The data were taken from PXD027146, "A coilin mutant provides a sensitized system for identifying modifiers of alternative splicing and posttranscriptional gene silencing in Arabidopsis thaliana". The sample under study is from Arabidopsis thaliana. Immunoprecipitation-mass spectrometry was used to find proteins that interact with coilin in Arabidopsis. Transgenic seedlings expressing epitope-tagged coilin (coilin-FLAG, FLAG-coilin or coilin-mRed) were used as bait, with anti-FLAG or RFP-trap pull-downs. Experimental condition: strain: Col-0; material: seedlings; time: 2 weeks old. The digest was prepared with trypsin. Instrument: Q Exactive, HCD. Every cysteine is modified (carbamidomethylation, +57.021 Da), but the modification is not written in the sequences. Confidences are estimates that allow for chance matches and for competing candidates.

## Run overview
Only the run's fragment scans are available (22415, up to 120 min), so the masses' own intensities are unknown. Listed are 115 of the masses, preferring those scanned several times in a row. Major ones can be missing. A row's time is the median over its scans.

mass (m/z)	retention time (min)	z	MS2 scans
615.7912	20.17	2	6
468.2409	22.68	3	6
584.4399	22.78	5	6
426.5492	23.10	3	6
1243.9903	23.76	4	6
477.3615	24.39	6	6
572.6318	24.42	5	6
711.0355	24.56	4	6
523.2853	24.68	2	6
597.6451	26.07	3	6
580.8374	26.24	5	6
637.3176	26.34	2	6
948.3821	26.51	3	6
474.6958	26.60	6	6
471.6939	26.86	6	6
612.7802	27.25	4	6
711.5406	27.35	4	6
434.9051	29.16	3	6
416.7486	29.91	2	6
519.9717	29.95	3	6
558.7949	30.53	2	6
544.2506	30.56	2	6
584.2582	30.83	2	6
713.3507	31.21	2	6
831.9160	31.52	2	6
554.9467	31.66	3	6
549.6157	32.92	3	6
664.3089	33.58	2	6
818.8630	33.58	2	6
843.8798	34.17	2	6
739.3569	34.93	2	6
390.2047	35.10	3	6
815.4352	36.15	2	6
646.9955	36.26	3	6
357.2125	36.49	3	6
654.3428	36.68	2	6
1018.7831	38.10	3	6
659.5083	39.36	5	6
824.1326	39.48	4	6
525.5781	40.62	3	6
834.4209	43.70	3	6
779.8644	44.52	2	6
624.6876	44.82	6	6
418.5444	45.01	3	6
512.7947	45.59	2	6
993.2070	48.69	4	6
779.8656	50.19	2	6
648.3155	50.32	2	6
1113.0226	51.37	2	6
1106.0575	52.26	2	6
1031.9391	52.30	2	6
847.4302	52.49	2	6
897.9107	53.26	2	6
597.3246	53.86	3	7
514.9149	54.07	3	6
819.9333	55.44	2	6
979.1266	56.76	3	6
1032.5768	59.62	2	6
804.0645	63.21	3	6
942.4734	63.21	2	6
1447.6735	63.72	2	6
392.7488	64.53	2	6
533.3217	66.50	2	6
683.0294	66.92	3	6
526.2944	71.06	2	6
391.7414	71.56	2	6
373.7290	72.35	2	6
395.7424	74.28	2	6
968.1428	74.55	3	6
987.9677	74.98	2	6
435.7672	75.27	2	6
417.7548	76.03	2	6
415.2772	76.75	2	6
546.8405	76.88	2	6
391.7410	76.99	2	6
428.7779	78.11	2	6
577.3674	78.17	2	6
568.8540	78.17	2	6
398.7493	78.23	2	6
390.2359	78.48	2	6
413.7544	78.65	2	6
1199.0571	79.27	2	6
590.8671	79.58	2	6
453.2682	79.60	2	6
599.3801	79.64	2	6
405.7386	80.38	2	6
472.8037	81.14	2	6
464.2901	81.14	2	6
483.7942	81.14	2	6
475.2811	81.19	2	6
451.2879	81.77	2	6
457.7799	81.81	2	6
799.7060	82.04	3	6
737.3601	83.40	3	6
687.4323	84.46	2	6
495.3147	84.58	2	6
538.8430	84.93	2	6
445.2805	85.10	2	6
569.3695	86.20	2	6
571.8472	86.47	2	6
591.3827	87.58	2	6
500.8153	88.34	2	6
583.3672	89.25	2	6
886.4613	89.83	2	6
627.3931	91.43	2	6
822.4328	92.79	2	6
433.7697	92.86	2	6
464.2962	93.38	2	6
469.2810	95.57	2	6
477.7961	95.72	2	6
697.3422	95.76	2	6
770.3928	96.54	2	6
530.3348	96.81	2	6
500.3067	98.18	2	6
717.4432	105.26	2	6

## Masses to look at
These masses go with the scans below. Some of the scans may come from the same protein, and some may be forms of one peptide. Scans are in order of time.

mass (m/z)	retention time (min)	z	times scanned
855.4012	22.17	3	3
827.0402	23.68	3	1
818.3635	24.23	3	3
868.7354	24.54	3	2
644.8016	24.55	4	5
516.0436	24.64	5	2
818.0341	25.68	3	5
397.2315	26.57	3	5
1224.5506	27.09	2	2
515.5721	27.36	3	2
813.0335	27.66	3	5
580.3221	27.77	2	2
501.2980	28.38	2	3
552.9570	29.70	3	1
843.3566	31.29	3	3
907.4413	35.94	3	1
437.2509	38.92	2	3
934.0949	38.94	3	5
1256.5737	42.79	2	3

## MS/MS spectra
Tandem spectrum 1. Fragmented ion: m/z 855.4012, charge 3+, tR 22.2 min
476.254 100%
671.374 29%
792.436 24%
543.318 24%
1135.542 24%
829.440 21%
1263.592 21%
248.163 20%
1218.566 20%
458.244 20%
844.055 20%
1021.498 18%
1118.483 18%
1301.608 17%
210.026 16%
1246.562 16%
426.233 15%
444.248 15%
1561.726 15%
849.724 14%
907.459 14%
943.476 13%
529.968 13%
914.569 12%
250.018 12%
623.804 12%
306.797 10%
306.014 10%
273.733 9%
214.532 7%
ID: KSLDVQSANNDEQNNDSTKPMTK (0.99)
From: Coilin (COIL, Q8RWK8)
Explained peaks: 248.163: y2; 476.254: y4; 792.436: y7; 907.459: y8; 1021.498: y9; 1135.542: y10; 1263.592: y11; 1118.483: y20 2+; 1218.566: y22 2+; 444.248: b4; 543.318: b5; 671.374: b6; 829.440: b8; 943.476: b9; 1301.608: b12; 458.244: y4-H2O; 1246.562: y11-NH3; 426.233: b4-H2O; 849.724: parent-NH3 3+

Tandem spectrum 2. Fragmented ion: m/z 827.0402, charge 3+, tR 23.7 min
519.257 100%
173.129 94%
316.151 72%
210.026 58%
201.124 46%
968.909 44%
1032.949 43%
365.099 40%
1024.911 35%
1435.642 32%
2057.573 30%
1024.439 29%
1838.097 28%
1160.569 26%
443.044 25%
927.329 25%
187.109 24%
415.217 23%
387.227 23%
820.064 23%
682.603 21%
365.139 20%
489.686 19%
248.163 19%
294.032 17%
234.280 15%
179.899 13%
ID: unknown

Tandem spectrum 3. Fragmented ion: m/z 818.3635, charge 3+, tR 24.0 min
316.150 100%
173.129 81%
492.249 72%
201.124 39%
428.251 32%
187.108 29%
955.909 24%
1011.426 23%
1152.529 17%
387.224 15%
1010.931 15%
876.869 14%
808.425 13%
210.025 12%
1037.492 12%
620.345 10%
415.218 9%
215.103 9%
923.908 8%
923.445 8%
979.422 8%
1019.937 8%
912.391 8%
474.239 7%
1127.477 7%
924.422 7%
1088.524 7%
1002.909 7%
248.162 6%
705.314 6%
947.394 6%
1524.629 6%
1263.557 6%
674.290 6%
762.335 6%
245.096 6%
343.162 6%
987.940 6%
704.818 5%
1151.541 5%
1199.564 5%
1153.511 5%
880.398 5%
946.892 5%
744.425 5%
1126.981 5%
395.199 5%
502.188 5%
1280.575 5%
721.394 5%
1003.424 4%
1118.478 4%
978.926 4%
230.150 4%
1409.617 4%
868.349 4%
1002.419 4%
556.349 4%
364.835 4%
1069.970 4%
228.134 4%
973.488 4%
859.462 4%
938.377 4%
ID: SLDVQSANNDEQN[+0.9840]NDSTKPM[+15.9949]TK (0.85); alternatively SLDVQSANNDEQ[+0.9840]NNDSTKPM[+15.9949]TK (0.10)
The doubt is over which residue is modified.
From: Coilin (COIL, Q8RWK8)
Explained peaks, assuming the first: 248.162: y2; 395.199: y3; 492.249: y4; 620.345: y5; 721.394: y6; 808.425: y7; 923.445: y8; 1037.492: y9; 1152.529: y10; 1280.575: y11; 1409.617: y12; 705.314: y12 2+; 1524.629: y13; 876.869: y15 2+; 912.391: y16 2+; 955.909: y17 2+; 1019.937: y18 2+; 1126.981: y20 2+; 201.124: b2; 316.150: b3; 415.218: b4; 230.150: y2-H2O; 428.251: y4-CH4SO; 474.239: y4-H2O; 556.349: y5-CH4SO; 744.425: y7-CH4SO; 1088.524: y10-CH4SO; 1263.557: y11-NH3; 868.349: y15-NH3 2+; 923.908: y17-CH4SO 2+; 946.892: y17-H2O 2+; 947.394: y17-NH3 2+; 987.940: y18-CH4SO 2+; 1010.931: y18-H2O 2+; 1011.426: y18-NH3 2+; 1118.478: y20-NH3 2+; 173.129: a2; 387.224: a4; 187.108: int(DV-CO); 215.103: int(DV); 228.134: int(VQ); 245.096: int(PM[+15.9949]); 343.162: int(DVQ); 1127.477: y20 2+ isotope

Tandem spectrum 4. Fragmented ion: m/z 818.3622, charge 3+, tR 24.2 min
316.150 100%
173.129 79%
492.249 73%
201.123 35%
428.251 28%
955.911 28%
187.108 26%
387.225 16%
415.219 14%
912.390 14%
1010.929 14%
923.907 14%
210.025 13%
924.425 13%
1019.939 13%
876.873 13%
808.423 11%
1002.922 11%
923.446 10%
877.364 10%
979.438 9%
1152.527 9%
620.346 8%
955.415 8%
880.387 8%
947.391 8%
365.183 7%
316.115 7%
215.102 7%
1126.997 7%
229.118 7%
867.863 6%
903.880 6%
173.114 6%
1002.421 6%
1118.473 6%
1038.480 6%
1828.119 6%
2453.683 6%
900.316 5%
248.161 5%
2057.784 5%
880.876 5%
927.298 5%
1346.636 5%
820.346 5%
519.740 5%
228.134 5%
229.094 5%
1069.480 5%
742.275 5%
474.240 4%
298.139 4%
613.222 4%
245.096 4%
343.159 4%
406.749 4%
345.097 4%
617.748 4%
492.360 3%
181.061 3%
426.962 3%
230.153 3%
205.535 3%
Same precursor as scan 3 and at about the same time. A modification may sit on another residue here, which would move the fragments between the two sites. Recurring here: that scan's y7, y8, y10, y15 2+, y16 2+, y17 2+, y18 2+ and y20 2+.
ID: SLDVQSANNDEQNN[+0.9840]DSTKPM[+15.9949]TK (0.95)
From: Coilin (COIL, Q8RWK8)
Explained peaks: 248.161: y2; 492.249: y4; 620.346: y5; 808.423: y7; 923.446: y8; 1038.480: y9; 519.740: y9 2+; 1152.527: y10; 876.873: y15 2+; 912.390: y16 2+; 955.911: y17 2+; 1019.939: y18 2+; 1069.480: y19 2+; 1126.997: y20 2+; 201.123: b2; 316.150: b3; 415.219: b4; 230.153: y2-H2O; 428.251: y4-CH4SO; 474.240: y4-H2O; 867.863: y15-H2O 2+; 880.387: y16-CH4SO 2+; 903.880: y16-NH3 2+; 923.907: y17-CH4SO 2+; 947.391: y17-NH3 2+; 1010.929: y18-H2O 2+; 1118.473: y20-NH3 2+; 298.139: b3-H2O; 173.129: a2; 387.225: a4; 187.108: int(DV-CO); 215.102: int(DV); 228.134: int(VQ); 229.094: int(NN); 229.118: int(LD); 245.096: int(PM[+15.9949])

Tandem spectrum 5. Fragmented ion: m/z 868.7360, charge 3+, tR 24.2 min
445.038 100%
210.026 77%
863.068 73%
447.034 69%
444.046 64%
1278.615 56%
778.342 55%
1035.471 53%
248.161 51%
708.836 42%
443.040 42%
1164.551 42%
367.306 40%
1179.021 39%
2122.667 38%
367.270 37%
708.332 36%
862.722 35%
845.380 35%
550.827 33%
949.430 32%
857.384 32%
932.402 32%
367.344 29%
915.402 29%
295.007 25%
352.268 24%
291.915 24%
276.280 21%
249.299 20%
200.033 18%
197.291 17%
ID: RSSQQEESKEHNDLCQLSAETK (0.90)
From: Coilin (COIL, Q8RWK8)
Explained peaks: 248.161: y2; 1164.551: y10; 1278.615: y11; 708.332: y12 2+; 845.380: b7; 932.402: b8; 778.342: b13 2+; 1035.471: b17 2+; 1179.021: b20 2+; 862.722: parent-H2O 3+; 863.068: parent-NH3 3+; 708.836: y12 2+ isotope

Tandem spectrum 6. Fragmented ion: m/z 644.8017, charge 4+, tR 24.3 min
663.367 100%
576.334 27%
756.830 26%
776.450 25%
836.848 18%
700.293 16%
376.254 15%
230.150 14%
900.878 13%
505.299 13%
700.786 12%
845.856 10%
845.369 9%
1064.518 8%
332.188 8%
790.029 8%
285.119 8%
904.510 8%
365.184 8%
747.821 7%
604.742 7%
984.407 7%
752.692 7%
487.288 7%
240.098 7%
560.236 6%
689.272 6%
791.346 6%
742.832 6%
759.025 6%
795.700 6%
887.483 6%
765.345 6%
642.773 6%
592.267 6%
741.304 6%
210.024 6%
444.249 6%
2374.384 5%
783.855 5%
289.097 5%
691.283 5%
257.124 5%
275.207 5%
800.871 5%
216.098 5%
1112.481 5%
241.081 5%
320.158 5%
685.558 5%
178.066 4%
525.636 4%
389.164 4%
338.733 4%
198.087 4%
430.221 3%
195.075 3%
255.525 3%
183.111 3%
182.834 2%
ID: SSQQEESKEHNDLCQLSAETKK (0.99)
From: Coilin (COIL, Q8RWK8)
Explained peaks: 275.207: y2; 376.254: y3; 505.299: y4; 576.334: y5; 663.367: y6; 332.188: y6 2+; 776.450: y7; 904.510: y8; 560.236: b5; 689.272: b6; 642.773: b11 2+; 700.293: b12 2+; 756.830: b13 2+; 836.848: b14 2+; 900.878: b15 2+; 487.288: y4-H2O; 887.483: y8-NH3; 444.249: y8-NH3 2+; 285.119: b3-H2O; 691.283: b12-H2O 2+; 747.821: b13-H2O 2+; 198.087: int(SQ-H2O); 216.098: int(SQ); 230.150: int(TK); 257.124: int(QQ); 289.097: int(CQ); 389.164: int(SAET)

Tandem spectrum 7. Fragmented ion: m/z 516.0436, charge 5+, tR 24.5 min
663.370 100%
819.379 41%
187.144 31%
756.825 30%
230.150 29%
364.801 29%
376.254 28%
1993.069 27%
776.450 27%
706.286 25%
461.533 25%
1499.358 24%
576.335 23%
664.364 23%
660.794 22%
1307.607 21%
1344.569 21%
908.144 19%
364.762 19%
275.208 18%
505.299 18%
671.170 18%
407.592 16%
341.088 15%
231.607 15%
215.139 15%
The same neutral mass as scan 6, at another charge and at about the same time. Recurring here: that scan's b13 2+, y2, y3, y4, y5, y6 and y7.
ID: SSQQEESKEHNDLCQLSAETKK (0.90)
From: Coilin (COIL, Q8RWK8)
Explained peaks: 275.208: y2; 376.254: y3; 505.299: y4; 576.335: y5; 663.370: y6; 776.450: y7; 756.825: b13 2+

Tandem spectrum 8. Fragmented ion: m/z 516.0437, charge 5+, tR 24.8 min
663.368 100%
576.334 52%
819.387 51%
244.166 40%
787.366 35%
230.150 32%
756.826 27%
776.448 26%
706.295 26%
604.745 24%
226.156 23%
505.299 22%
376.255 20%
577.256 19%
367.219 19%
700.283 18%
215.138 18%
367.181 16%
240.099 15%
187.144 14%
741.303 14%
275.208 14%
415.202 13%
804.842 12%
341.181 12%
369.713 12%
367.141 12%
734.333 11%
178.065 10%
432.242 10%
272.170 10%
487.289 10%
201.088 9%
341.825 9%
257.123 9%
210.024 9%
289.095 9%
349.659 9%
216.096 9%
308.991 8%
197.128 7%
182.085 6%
The same precursor as scan 7 and at about the same time. The peaks in common include scan 7's b13 2+, y2, y3, y4, y5, y6 and y7.
ID: SSQQEESKEHNDLCQLSAETKK (0.90)
From: Coilin (COIL, Q8RWK8)
Explained peaks: 275.208: y2; 376.255: y3; 505.299: y4; 576.334: y5; 663.368: y6; 776.448: y7; 700.283: b12 2+; 756.826: b13 2+; 487.289: y4-H2O

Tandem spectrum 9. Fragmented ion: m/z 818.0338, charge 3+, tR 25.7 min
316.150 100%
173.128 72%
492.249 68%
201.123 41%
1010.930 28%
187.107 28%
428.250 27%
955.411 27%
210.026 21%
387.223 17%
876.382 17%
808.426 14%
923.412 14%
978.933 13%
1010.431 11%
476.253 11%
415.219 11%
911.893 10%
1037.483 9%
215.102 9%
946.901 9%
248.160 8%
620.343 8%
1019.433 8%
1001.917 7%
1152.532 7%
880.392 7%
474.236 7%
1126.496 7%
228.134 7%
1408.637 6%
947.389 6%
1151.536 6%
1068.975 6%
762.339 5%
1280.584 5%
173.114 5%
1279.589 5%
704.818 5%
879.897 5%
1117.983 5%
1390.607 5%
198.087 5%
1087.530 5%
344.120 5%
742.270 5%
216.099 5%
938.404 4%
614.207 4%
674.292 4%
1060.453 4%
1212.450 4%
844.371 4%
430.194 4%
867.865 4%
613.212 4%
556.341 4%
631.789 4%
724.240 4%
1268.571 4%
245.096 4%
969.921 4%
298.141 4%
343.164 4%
Against scan 4, this peptide measures about 0.99 Da lighter. Recurring here: that scan's b2, b3, b4, y2, y4, y5 and y7. Moved by the same mass, divided by the ion's charge: scan 4's y9 to 1037.483, y10 to 1151.536, y15 2+ to 876.382, y16 2+ to 911.893, y17 2+ to 955.411.
ID: SLDVQSANNDEQNNDSTKPM[+15.9949]TK (0.99)
From: Coilin (COIL, Q8RWK8)
Explained peaks: 248.160: y2; 492.249: y4; 620.343: y5; 808.426: y7; 1037.483: y9; 1151.536: y10; 1279.589: y11; 1408.637: y12; 704.818: y12 2+; 762.339: y13 2+; 876.382: y15 2+; 911.893: y16 2+; 955.411: y17 2+; 1019.433: y18 2+; 1068.975: y19 2+; 1126.496: y20 2+; 201.123: b2; 316.150: b3; 415.219: b4; 428.250: y4-CH4SO; 474.236: y4-H2O; 556.341: y5-CH4SO; 1087.530: y10-CH4SO; 631.789: y11-NH3 2+; 867.865: y15-NH3 2+; 879.897: y16-CH4SO 2+; 923.412: y17-CH4SO 2+; 946.901: y17-NH3 2+; 1010.431: y18-H2O 2+; 1010.930: y18-NH3 2+; 1060.453: y19-NH3 2+; 1117.983: y20-NH3 2+; 298.141: b3-H2O; 173.128: a2; 387.223: a4; 187.107: int(DV-CO); 198.087: int(QS-H2O); 215.102: int(DV); 216.099: int(QS); 228.134: int(VQ); 245.096: int(PM[+15.9949]); 343.164: int(DVQ); 344.120: int(NND); 430.194: int(DVQS); 880.392: y16-CH4SO 2+ isotope; 1152.532: y10 isotope; 1280.584: y11 isotope

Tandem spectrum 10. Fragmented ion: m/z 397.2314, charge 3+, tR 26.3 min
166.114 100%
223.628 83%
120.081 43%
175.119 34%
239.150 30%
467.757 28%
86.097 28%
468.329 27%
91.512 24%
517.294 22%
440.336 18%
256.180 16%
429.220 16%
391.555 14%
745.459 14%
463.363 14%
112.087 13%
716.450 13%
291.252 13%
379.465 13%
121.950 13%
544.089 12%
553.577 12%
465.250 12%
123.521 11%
ID: VRLVFEDRR (0.99)
From: Coilin (COIL, Q8RWK8)
Explained peaks: 175.119: y1; 166.114: y2 2+; 223.628: y3 2+; 467.757: y7 2+; 256.180: b2; 468.329: b4; 429.220: y3-NH3; 239.150: b2-NH3; 440.336: a4; 391.555: parent-NH3 3+; 86.097: imm L/I; 112.087: imm R-NH3; 120.081: imm F

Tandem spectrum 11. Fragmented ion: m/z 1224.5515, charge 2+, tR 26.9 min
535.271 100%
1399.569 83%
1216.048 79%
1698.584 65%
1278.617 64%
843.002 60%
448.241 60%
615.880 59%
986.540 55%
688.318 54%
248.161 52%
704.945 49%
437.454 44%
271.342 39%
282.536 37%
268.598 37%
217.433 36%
Compared with scan 6, this peptide measures about 128.09 Da lighter. Shifted by that mass: that scan's y3 to 248.161 (y2 here), y5 to 448.241 (y4 here), y6 to 535.271 (y5 here).
ID: SSQQEESKEHNDLCQLSAETK (0.90)
From: Coilin (COIL, Q8RWK8)
Explained peaks: 248.161: y2; 448.241: y4; 535.271: y5; 1278.617: y11; 1399.569: b12; 1216.048: parent-NH3 2+

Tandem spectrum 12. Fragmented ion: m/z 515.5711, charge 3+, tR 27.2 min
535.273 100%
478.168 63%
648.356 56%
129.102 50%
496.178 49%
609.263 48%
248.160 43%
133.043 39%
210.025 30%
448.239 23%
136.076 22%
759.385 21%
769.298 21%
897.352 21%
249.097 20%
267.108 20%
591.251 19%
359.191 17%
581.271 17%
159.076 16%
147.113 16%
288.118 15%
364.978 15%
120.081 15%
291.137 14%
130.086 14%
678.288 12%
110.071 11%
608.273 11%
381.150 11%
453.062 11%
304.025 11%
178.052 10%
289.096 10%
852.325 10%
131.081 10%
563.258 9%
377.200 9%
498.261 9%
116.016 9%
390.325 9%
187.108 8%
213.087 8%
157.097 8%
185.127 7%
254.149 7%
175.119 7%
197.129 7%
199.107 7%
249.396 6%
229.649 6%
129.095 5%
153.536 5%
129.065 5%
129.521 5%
Against scan 11, the neutral mass is about 903.40 Da lighter. The peaks in common include that scan's y2, y4 and y5. Moved by the same mass: that scan's b12 to 496.178 (b4 here).
ID: EHNDLCQLSAETK (0.99)
From: Coilin (COIL, Q8RWK8)
Explained peaks: 147.113: y1; 248.160: y2; 377.200: y3; 448.239: y4; 535.273: y5; 648.356: y6; 267.108: b2; 381.150: b3; 496.178: b4; 609.263: b5; 769.298: b6; 897.352: b7; 129.102: y1-H2O; 130.086: y1-NH3; 359.191: y3-H2O; 759.385: y7-NH3; 249.097: b2-H2O; 478.168: b4-H2O; 591.251: b5-H2O; 581.271: a5; 131.081: int(SA-CO); 159.076: int(SA); 288.118: int(SAE); 289.096: int(CQ); 110.071: imm H; 133.043: imm C(cam)

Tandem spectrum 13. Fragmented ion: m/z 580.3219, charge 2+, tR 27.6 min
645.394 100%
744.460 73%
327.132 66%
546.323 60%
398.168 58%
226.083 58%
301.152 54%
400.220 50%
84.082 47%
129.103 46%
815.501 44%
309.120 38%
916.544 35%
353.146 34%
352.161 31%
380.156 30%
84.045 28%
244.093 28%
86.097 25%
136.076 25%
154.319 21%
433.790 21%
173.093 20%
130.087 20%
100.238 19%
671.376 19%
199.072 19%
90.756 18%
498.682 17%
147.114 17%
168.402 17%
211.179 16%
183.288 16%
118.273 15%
ID: ENTAVVSNVVK (0.99)
From: Coilin (COIL, Q8RWK8)
Explained peaks: 147.114: y1; 546.323: y5; 645.394: y6; 744.460: y7; 815.501: y8; 916.544: y9; 244.093: b2; 129.103: y1-H2O; 130.087: y1-NH3; 226.083: b2-H2O; 327.132: b3-H2O; 398.168: b4-H2O; 173.093: int(TA); 301.152: int(VSN); 400.220: int(VVSN); 84.045: imm E-H2O; 84.082: imm K-NH3

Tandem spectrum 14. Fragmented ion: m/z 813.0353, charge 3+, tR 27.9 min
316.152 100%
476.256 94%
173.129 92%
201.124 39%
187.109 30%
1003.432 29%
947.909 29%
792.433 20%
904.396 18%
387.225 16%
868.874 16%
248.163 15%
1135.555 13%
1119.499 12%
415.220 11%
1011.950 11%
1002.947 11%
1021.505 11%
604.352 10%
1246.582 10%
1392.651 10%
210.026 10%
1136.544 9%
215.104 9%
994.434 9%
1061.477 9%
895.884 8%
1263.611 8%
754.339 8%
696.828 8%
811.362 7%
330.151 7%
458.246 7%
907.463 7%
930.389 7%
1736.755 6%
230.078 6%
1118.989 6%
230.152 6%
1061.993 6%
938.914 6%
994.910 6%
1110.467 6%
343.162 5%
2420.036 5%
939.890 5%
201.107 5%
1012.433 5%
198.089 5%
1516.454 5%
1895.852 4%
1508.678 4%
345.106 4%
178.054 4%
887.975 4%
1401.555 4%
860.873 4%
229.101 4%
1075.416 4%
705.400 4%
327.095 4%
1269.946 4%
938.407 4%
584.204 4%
Against scan 4, this peptide measures about 15.98 Da lighter. Recurring here: scan 4's b2, b3, b4 and y2. Shifted by that mass, divided by the ion's charge: scan 4's y4 to 476.256, y5 to 604.352, y7 to 792.433, y8 to 907.463, y15 2+ to 868.874.
ID: SLDVQSAN[+0.9840]NDEQNNDSTKPMTK (0.90); alternatively SLDVQSANN[+0.9840]DEQNNDSTKPMTK (0.05)
The doubt is over which residue is modified.
From: Coilin (COIL, Q8RWK8)
Explained peaks, assuming the first: 248.163: y2; 476.256: y4; 604.352: y5; 705.400: y6; 792.433: y7; 907.463: y8; 1021.505: y9; 1135.555: y10; 1263.611: y11; 1392.651: y12; 696.828: y12 2+; 754.339: y13 2+; 811.362: y14 2+; 1736.755: y15; 868.874: y15 2+; 904.396: y16 2+; 947.909: y17 2+; 1011.950: y18 2+; 1061.477: y19 2+; 1118.989: y20 2+; 201.124: b2; 316.152: b3; 415.220: b4; 230.152: y2-H2O; 458.246: y4-H2O; 1246.582: y11-NH3; 895.884: y16-NH3 2+; 938.914: y17-H2O 2+; 1002.947: y18-H2O 2+; 1003.432: y18-NH3 2+; 1110.467: y20-NH3 2+; 173.129: a2; 387.225: a4; 187.109: int(DV-CO); 201.107: int(PM-CO); 215.104: int(DV); 229.101: int(PM); 230.078: int(N[+0.9840]N); 330.151: int(PMT); 343.162: int(DVQ); 345.106: int(N[+0.9840]ND); 1119.499: y20 2+ isotope

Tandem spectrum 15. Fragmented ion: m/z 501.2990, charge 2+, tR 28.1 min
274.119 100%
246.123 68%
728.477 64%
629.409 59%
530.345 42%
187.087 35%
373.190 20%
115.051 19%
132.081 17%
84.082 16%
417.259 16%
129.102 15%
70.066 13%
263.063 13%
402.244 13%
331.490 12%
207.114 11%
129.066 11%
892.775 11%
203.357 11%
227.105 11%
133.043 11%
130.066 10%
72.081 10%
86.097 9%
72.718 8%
ID: SWVVLNRK (0.99)
From: Coilin (COIL, Q8RWK8)
Explained peaks: 417.259: y3; 530.345: y4; 629.409: y5; 728.477: y6; 274.119: b2; 373.190: b3; 129.102: y1-H2O; 246.123: a2; 72.081: imm V; 84.082: imm K-NH3; 86.097: imm L/I

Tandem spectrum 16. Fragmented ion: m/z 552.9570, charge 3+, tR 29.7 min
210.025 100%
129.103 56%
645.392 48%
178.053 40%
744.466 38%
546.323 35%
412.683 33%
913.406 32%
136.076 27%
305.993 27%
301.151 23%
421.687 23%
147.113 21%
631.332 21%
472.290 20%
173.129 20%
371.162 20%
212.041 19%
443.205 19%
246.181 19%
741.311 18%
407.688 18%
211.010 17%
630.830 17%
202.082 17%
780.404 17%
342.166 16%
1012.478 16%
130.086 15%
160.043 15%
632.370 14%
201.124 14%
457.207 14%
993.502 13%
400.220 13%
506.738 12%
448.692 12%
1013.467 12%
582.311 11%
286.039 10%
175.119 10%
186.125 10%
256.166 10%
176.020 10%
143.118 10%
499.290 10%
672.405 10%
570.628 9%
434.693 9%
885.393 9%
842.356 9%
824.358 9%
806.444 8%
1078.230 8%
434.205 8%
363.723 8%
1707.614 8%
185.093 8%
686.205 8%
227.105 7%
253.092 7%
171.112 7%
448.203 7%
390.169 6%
Against scan 13, this peptide measures about 497.22 Da heavier. Shared peaks include that scan's y1, y5, y6 and y7. Moved by the same mass: that scan's b2 to 741.311 (b6 here).
ID: PDERENTAVVSNVVK (0.99)
From: Coilin (COIL, Q8RWK8)
Explained peaks: 147.113: y1; 246.181: y2; 173.129: y3 2+; 546.323: y5; 645.392: y6; 744.466: y7; 780.404: y14 2+; 741.311: b6; 371.162: b6 2+; 842.356: b7; 421.687: b7 2+; 913.406: b8; 457.207: b8 2+; 1012.478: b9; 506.738: b9 2+; 129.103: y1-H2O; 130.086: y1-NH3; 363.723: y7-H2O 2+; 824.358: b7-H2O; 412.683: b7-H2O 2+; 448.203: b8-H2O 2+; 448.692: b8-NH3 2+; 185.093: a2; 301.151: int(VSN); 400.220: int(VVSN)

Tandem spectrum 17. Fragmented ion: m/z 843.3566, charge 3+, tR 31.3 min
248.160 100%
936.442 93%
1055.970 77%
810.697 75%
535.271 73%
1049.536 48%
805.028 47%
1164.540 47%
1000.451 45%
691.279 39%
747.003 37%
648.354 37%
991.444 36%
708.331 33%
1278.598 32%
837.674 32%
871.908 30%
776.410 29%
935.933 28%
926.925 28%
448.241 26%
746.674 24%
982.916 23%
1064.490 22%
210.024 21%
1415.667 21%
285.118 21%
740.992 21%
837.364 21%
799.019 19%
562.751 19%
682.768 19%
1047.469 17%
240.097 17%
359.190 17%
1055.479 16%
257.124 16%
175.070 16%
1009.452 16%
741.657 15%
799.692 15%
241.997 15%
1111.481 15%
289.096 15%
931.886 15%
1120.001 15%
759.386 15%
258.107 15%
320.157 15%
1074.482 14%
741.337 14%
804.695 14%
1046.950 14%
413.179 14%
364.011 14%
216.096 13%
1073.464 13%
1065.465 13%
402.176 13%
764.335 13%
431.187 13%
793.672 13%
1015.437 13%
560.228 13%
Relative to scan 11, this peptide measures about 79.96 Da heavier. Recurring here: scan 11's y2, y4, y5 and y11.
ID: SSQQEES[+79.9663]KEHNDLCQLSAETK (0.95)
From: Coilin (COIL, Q8RWK8)
Explained peaks: 248.160: y2; 448.241: y4; 535.271: y5; 648.354: y6; 776.410: y7; 936.442: y8; 1049.536: y9; 1164.540: y10; 1278.598: y11; 1415.667: y12; 708.331: y12 2+; 175.070: b2; 431.187: b4; 560.228: b5; 682.768: b11 2+; 359.190: y3-H2O; 759.386: y7-NH3; 764.335: y13-NH3 2+; 935.933: y16-H3PO4 2+; 1000.451: y17-H3PO4 2+; 1064.490: y18-H3PO4 2+; 285.118: b3-H2O; 413.179: b4-H2O; 1015.437: b9-H3PO4; 691.279: b12-H3PO4 2+; 810.697: parent-H3PO4 3+; 837.364: parent-H2O 3+; 837.674: parent-NH3 3+; 216.096: int(SQ); 240.097: int(QE-H2O); 257.124: int(QQ); 258.107: int(QE); 289.096: int(CQ); 402.176: int(LCQ)

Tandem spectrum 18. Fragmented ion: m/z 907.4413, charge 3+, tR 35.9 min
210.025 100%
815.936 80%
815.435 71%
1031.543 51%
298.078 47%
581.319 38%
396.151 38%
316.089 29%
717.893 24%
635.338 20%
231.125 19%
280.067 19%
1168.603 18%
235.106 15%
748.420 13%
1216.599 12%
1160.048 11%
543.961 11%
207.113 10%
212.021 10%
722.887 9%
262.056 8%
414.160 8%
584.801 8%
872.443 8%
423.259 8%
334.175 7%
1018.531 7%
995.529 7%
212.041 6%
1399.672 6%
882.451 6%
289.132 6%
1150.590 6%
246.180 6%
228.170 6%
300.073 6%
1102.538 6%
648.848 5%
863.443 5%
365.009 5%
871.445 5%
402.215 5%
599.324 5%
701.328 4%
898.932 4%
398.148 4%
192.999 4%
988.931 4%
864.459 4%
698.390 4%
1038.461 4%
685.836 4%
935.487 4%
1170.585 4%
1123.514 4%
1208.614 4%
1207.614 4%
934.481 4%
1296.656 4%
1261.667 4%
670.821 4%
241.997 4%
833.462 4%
Relative to scan 16, this peptide measures about 1063.45 Da heavier. Shared peaks include scan 16's y2. Moved by the same mass, divided by the ion's charge: that scan's b8 2+ to 988.931 (b17 2+ here), b9 2+ to 1038.461 (b18 2+ here).
ID: CKLDTTEESPDERENTAVVSNVVK (0.90)
From: Coilin (COIL, Q8RWK8)
Explained peaks: 246.180: y2; 722.887: y13 2+; 872.443: y16 2+; 1102.538: y20 2+; 1160.048: y21 2+; 1216.599: y22 2+; 289.132: b2; 402.215: b3; 988.931: b17 2+; 1038.461: b18 2+; 228.170: y2-H2O; 863.443: y16-H2O 2+; 701.328: b6-H2O

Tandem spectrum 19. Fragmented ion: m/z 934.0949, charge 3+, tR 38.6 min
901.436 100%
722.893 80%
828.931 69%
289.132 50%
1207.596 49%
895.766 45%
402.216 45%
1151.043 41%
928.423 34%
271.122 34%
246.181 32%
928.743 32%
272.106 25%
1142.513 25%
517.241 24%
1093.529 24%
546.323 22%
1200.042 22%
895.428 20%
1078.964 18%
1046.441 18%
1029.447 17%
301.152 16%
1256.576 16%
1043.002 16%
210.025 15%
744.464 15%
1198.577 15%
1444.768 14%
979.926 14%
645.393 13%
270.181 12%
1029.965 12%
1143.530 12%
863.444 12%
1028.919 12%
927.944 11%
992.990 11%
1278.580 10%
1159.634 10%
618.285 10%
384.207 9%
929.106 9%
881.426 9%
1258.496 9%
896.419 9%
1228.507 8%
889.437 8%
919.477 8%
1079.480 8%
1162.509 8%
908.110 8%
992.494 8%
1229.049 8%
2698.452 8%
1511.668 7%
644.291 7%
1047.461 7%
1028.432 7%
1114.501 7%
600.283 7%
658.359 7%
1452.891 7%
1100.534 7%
Against scan 18, the neutral mass is about 79.96 Da heavier. Recurring here: that scan's b2, b3, y2 and y13 2+. Moved by the same mass, divided by the ion's charge: scan 18's b17 2+ to 1028.919, y20 2+ to 1142.513, y21 2+ to 1200.042, y22 2+ to 1256.576.
ID: CKLDTTEES[+79.9663]PDERENTAVVSNVVK (0.98)
From: Coilin (COIL, Q8RWK8)
Explained peaks: 246.181: y2; 546.323: y5; 645.393: y6; 744.464: y7; 1159.634: y11; 658.359: y12 2+; 1444.768: y13; 722.893: y13 2+; 828.931: y15 2+; 1142.513: y20 2+; 1200.042: y21 2+; 1256.576: y22 2+; 289.132: b2; 402.216: b3; 517.241: b4; 618.285: b5; 1028.919: b17 2+; 1228.507: b21 2+; 863.444: y16-H3PO4 2+; 992.494: y18-H3PO4 2+; 1043.002: y19-H3PO4 2+; 1093.529: y20-H3PO4 2+; 1151.043: y21-H3PO4 2+; 1207.596: y22-H3PO4 2+; 271.122: b2-H2O; 272.106: b2-NH3; 384.207: b3-H2O; 600.283: b5-H2O; 1046.441: b9-H3PO4; 979.926: b17-H3PO4 2+; 1029.447: b18-H3PO4 2+; 1162.509: b20-H2O 2+; 1229.049: b22-H3PO4 2+; 1278.580: b23-H3PO4 2+; 901.436: parent-H3PO4 3+; 928.423: parent-NH3 3+; 270.181: int(AVV); 301.152: int(VSN); 992.990: y18-H3PO4 2+ isotope

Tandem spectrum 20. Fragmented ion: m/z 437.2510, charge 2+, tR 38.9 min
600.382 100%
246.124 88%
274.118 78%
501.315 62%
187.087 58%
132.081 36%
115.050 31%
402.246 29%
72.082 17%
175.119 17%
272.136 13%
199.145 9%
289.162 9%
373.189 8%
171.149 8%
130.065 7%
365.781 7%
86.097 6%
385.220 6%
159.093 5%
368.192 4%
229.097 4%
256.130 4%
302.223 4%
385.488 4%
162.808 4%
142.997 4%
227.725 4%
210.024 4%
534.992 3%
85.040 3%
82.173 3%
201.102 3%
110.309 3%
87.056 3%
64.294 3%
Compared with scan 15, this peptide measures about 128.10 Da lighter. Recurring here: scan 15's b2 and b3. Shifted by that mass: that scan's y3 to 289.162 (y2 here), y4 to 402.246 (y3 here), y5 to 501.315 (y4 here), y6 to 600.382 (y5 here).
ID: SWVVLNR (0.99)
From: Coilin (COIL, Q8RWK8)
Explained peaks: 175.119: y1; 289.162: y2; 402.246: y3; 501.315: y4; 600.382: y5; 274.118: b2; 373.189: b3; 272.136: y2-NH3; 385.220: y3-NH3; 246.124: a2; 171.149: int(VV-CO); 199.145: int(VV); 72.082: imm V; 86.097: imm L/I; 87.056: imm N; 159.093: imm W

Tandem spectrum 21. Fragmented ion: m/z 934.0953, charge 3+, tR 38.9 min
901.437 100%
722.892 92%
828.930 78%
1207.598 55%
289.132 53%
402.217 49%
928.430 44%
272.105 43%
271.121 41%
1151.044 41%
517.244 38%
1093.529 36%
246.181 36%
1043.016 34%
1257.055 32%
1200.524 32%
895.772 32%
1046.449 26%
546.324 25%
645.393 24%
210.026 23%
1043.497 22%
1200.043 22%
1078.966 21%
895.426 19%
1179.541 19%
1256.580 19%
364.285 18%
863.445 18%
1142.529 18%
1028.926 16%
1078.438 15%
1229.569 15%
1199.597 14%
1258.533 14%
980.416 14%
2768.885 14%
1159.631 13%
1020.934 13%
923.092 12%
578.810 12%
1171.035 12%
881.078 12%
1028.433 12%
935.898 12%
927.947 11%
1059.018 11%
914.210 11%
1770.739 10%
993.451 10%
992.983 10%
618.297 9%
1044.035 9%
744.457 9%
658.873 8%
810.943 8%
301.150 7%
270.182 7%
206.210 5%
Same precursor as scan 19 and at about the same time. The peaks in common include that scan's y6, y7, y11, y13 2+, y15 2+, y20 2+, y21 2+ and y22 2+.
ID: CKLDTTEES[+79.9663]PDERENTAVVSNVVK (0.98)
From: Coilin (COIL, Q8RWK8)
Explained peaks: 246.181: y2; 546.324: y5; 645.393: y6; 744.457: y7; 1159.631: y11; 722.892: y13 2+; 828.930: y15 2+; 1142.529: y20 2+; 1200.043: y21 2+; 1256.580: y22 2+; 289.132: b2; 402.217: b3; 517.244: b4; 618.297: b5; 1028.926: b17 2+; 1078.438: b18 2+; 863.445: y16-H3PO4 2+; 1043.016: y19-H3PO4 2+; 1093.529: y20-H3PO4 2+; 1151.044: y21-H3PO4 2+; 1207.598: y22-H3PO4 2+; 271.121: b2-H2O; 272.105: b2-NH3; 1046.449: b9-H3PO4; 1258.533: b11-H3PO4; 1179.541: b21-H3PO4 2+; 901.437: parent-H3PO4 3+; 928.430: parent-NH3 3+; 270.182: int(AVV); 301.150: int(VSN)

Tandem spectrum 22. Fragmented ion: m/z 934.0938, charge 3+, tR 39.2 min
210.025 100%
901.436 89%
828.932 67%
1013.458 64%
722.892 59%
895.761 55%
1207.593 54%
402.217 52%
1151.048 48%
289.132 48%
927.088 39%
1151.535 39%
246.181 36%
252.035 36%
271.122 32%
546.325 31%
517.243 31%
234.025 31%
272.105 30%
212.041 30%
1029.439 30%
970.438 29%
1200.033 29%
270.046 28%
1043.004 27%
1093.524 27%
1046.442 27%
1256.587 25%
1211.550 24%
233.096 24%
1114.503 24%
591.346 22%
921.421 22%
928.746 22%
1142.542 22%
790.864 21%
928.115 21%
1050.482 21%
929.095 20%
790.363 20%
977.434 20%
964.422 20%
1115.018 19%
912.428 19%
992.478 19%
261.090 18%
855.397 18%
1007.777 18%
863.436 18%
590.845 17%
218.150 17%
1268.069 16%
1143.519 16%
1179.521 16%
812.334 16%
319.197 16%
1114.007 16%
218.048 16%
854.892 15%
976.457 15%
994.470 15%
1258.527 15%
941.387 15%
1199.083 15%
Same precursor as scan 19. Recurring here: that scan's b3, b4, y2, y5, y13 2+, y15 2+, y21 2+ and y22 2+.
ID: CKLDTTEES[+79.9663]PDERENTAVVSNVVK (0.99)
From: Coilin (COIL, Q8RWK8)
Explained peaks: 246.181: y2; 546.325: y5; 722.892: y13 2+; 828.932: y15 2+; 912.428: y16 2+; 1200.033: y21 2+; 1256.587: y22 2+; 289.132: b2; 402.217: b3; 517.243: b4; 977.434: b8; 863.436: y16-H3PO4 2+; 992.478: y18-H3PO4 2+; 1043.004: y19-H3PO4 2+; 1093.524: y20-H3PO4 2+; 1151.048: y21-H3PO4 2+; 1207.593: y22-H3PO4 2+; 271.122: b2-H2O; 272.105: b2-NH3; 1046.442: b9-H3PO4; 1258.527: b11-H3PO4; 812.334: b13-H2O 2+; 1179.521: b21-H3PO4 2+; 901.436: parent-H3PO4 3+

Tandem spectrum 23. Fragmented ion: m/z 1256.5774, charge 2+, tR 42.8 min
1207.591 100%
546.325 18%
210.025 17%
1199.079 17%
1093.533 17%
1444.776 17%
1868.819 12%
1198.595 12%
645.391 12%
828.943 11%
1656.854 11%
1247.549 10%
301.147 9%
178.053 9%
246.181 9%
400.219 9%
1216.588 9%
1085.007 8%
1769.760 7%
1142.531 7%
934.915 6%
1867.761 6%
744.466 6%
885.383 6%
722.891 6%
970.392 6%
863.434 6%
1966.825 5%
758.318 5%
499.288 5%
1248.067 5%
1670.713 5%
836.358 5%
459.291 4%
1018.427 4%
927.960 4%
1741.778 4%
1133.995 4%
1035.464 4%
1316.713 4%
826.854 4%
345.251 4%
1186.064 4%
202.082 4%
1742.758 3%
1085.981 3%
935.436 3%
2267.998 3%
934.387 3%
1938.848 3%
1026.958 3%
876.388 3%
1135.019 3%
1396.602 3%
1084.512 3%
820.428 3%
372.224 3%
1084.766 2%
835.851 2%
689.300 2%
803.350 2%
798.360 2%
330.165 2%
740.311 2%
Against scan 22, this peptide measures about 288.12 Da lighter. The peaks in common include that scan's y2, y5, y13 2+ and y15 2+. Moved by the same mass: that scan's b8 to 689.300 (b6 here).
ID: LDTTEES[+79.9663]PDERENTAVVSNVVK (0.99)
From: Coilin (COIL, Q8RWK8)
Explained peaks: 246.181: y2; 345.251: y3; 459.291: y4; 546.325: y5; 645.391: y6; 744.466: y7; 1444.776: y13; 722.891: y13 2+; 1656.854: y15; 828.943: y15 2+; 1142.531: y20 2+; 330.165: b3; 689.300: b6; 1867.761: b16; 934.387: b16 2+; 1966.825: b17; 1133.995: b20 2+; 820.428: y15-NH3 2+; 863.434: y16-H3PO4 2+; 927.960: y17-H3PO4 2+; 1093.533: y20-H3PO4 2+; 758.318: b7-H3PO4; 970.392: b9-H3PO4; 1670.713: b15-H3PO4; 835.851: b15-H3PO4 2+; 1769.760: b16-H3PO4; 885.383: b16-H3PO4 2+; 934.915: b17-H3PO4 2+; 1018.427: b18-H2O 2+; 1035.464: b19-H3PO4 2+; 1085.007: b20-H3PO4 2+; 1207.591: parent-H3PO4 2+; 1248.067: parent-NH3 2+; 202.082: int(SN); 400.219: int(VVSN); 836.358: b15-H3PO4 2+ isotope

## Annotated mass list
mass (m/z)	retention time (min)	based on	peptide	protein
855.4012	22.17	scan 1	KSLDVQSANNDEQNNDSTKPMTK	COIL
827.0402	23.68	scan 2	not assigned	-
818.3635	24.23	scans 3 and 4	SLDVQSANNDEQNN[+0.9840]DSTKPM[+15.9949]TK	COIL
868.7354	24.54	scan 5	RSSQQEESKEHNDLCQLSAETK	COIL
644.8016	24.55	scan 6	SSQQEESKEHNDLCQLSAETKK	COIL
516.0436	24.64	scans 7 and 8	SSQQEESKEHNDLCQLSAETKK	COIL
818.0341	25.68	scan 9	SLDVQSANNDEQNNDSTKPM[+15.9949]TK	COIL
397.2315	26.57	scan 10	VRLVFEDRR	COIL
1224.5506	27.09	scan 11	SSQQEESKEHNDLCQLSAETK	COIL
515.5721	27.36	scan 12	EHNDLCQLSAETK	COIL
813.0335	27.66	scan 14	SLDVQSAN[+0.9840]NDEQNNDSTKPMTK (site uncertain)	COIL
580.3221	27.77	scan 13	ENTAVVSNVVK	COIL
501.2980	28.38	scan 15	SWVVLNRK	COIL
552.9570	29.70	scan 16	PDERENTAVVSNVVK	COIL
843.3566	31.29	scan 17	SSQQEES[+79.9663]KEHNDLCQLSAETK	COIL
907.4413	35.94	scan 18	CKLDTTEESPDERENTAVVSNVVK	COIL
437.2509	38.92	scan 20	SWVVLNR	COIL
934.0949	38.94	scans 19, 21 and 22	CKLDTTEES[+79.9663]PDERENTAVVSNVVK	COIL
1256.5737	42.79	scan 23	LDTTEES[+79.9663]PDERENTAVVSNVVK	COIL

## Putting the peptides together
- Scans 1, 3, 4, 5, 6, 7, 8, 9, 10, 11, 12, 13, 14, 15, 16, 17, 18, 19, 20, 21, 22 and 23: 13 peptides of Coilin (COIL, Q8RWK8). These scans cover residues 8-16, 30-37, 179-202, 208-230 and 233-255 of its 608 residues.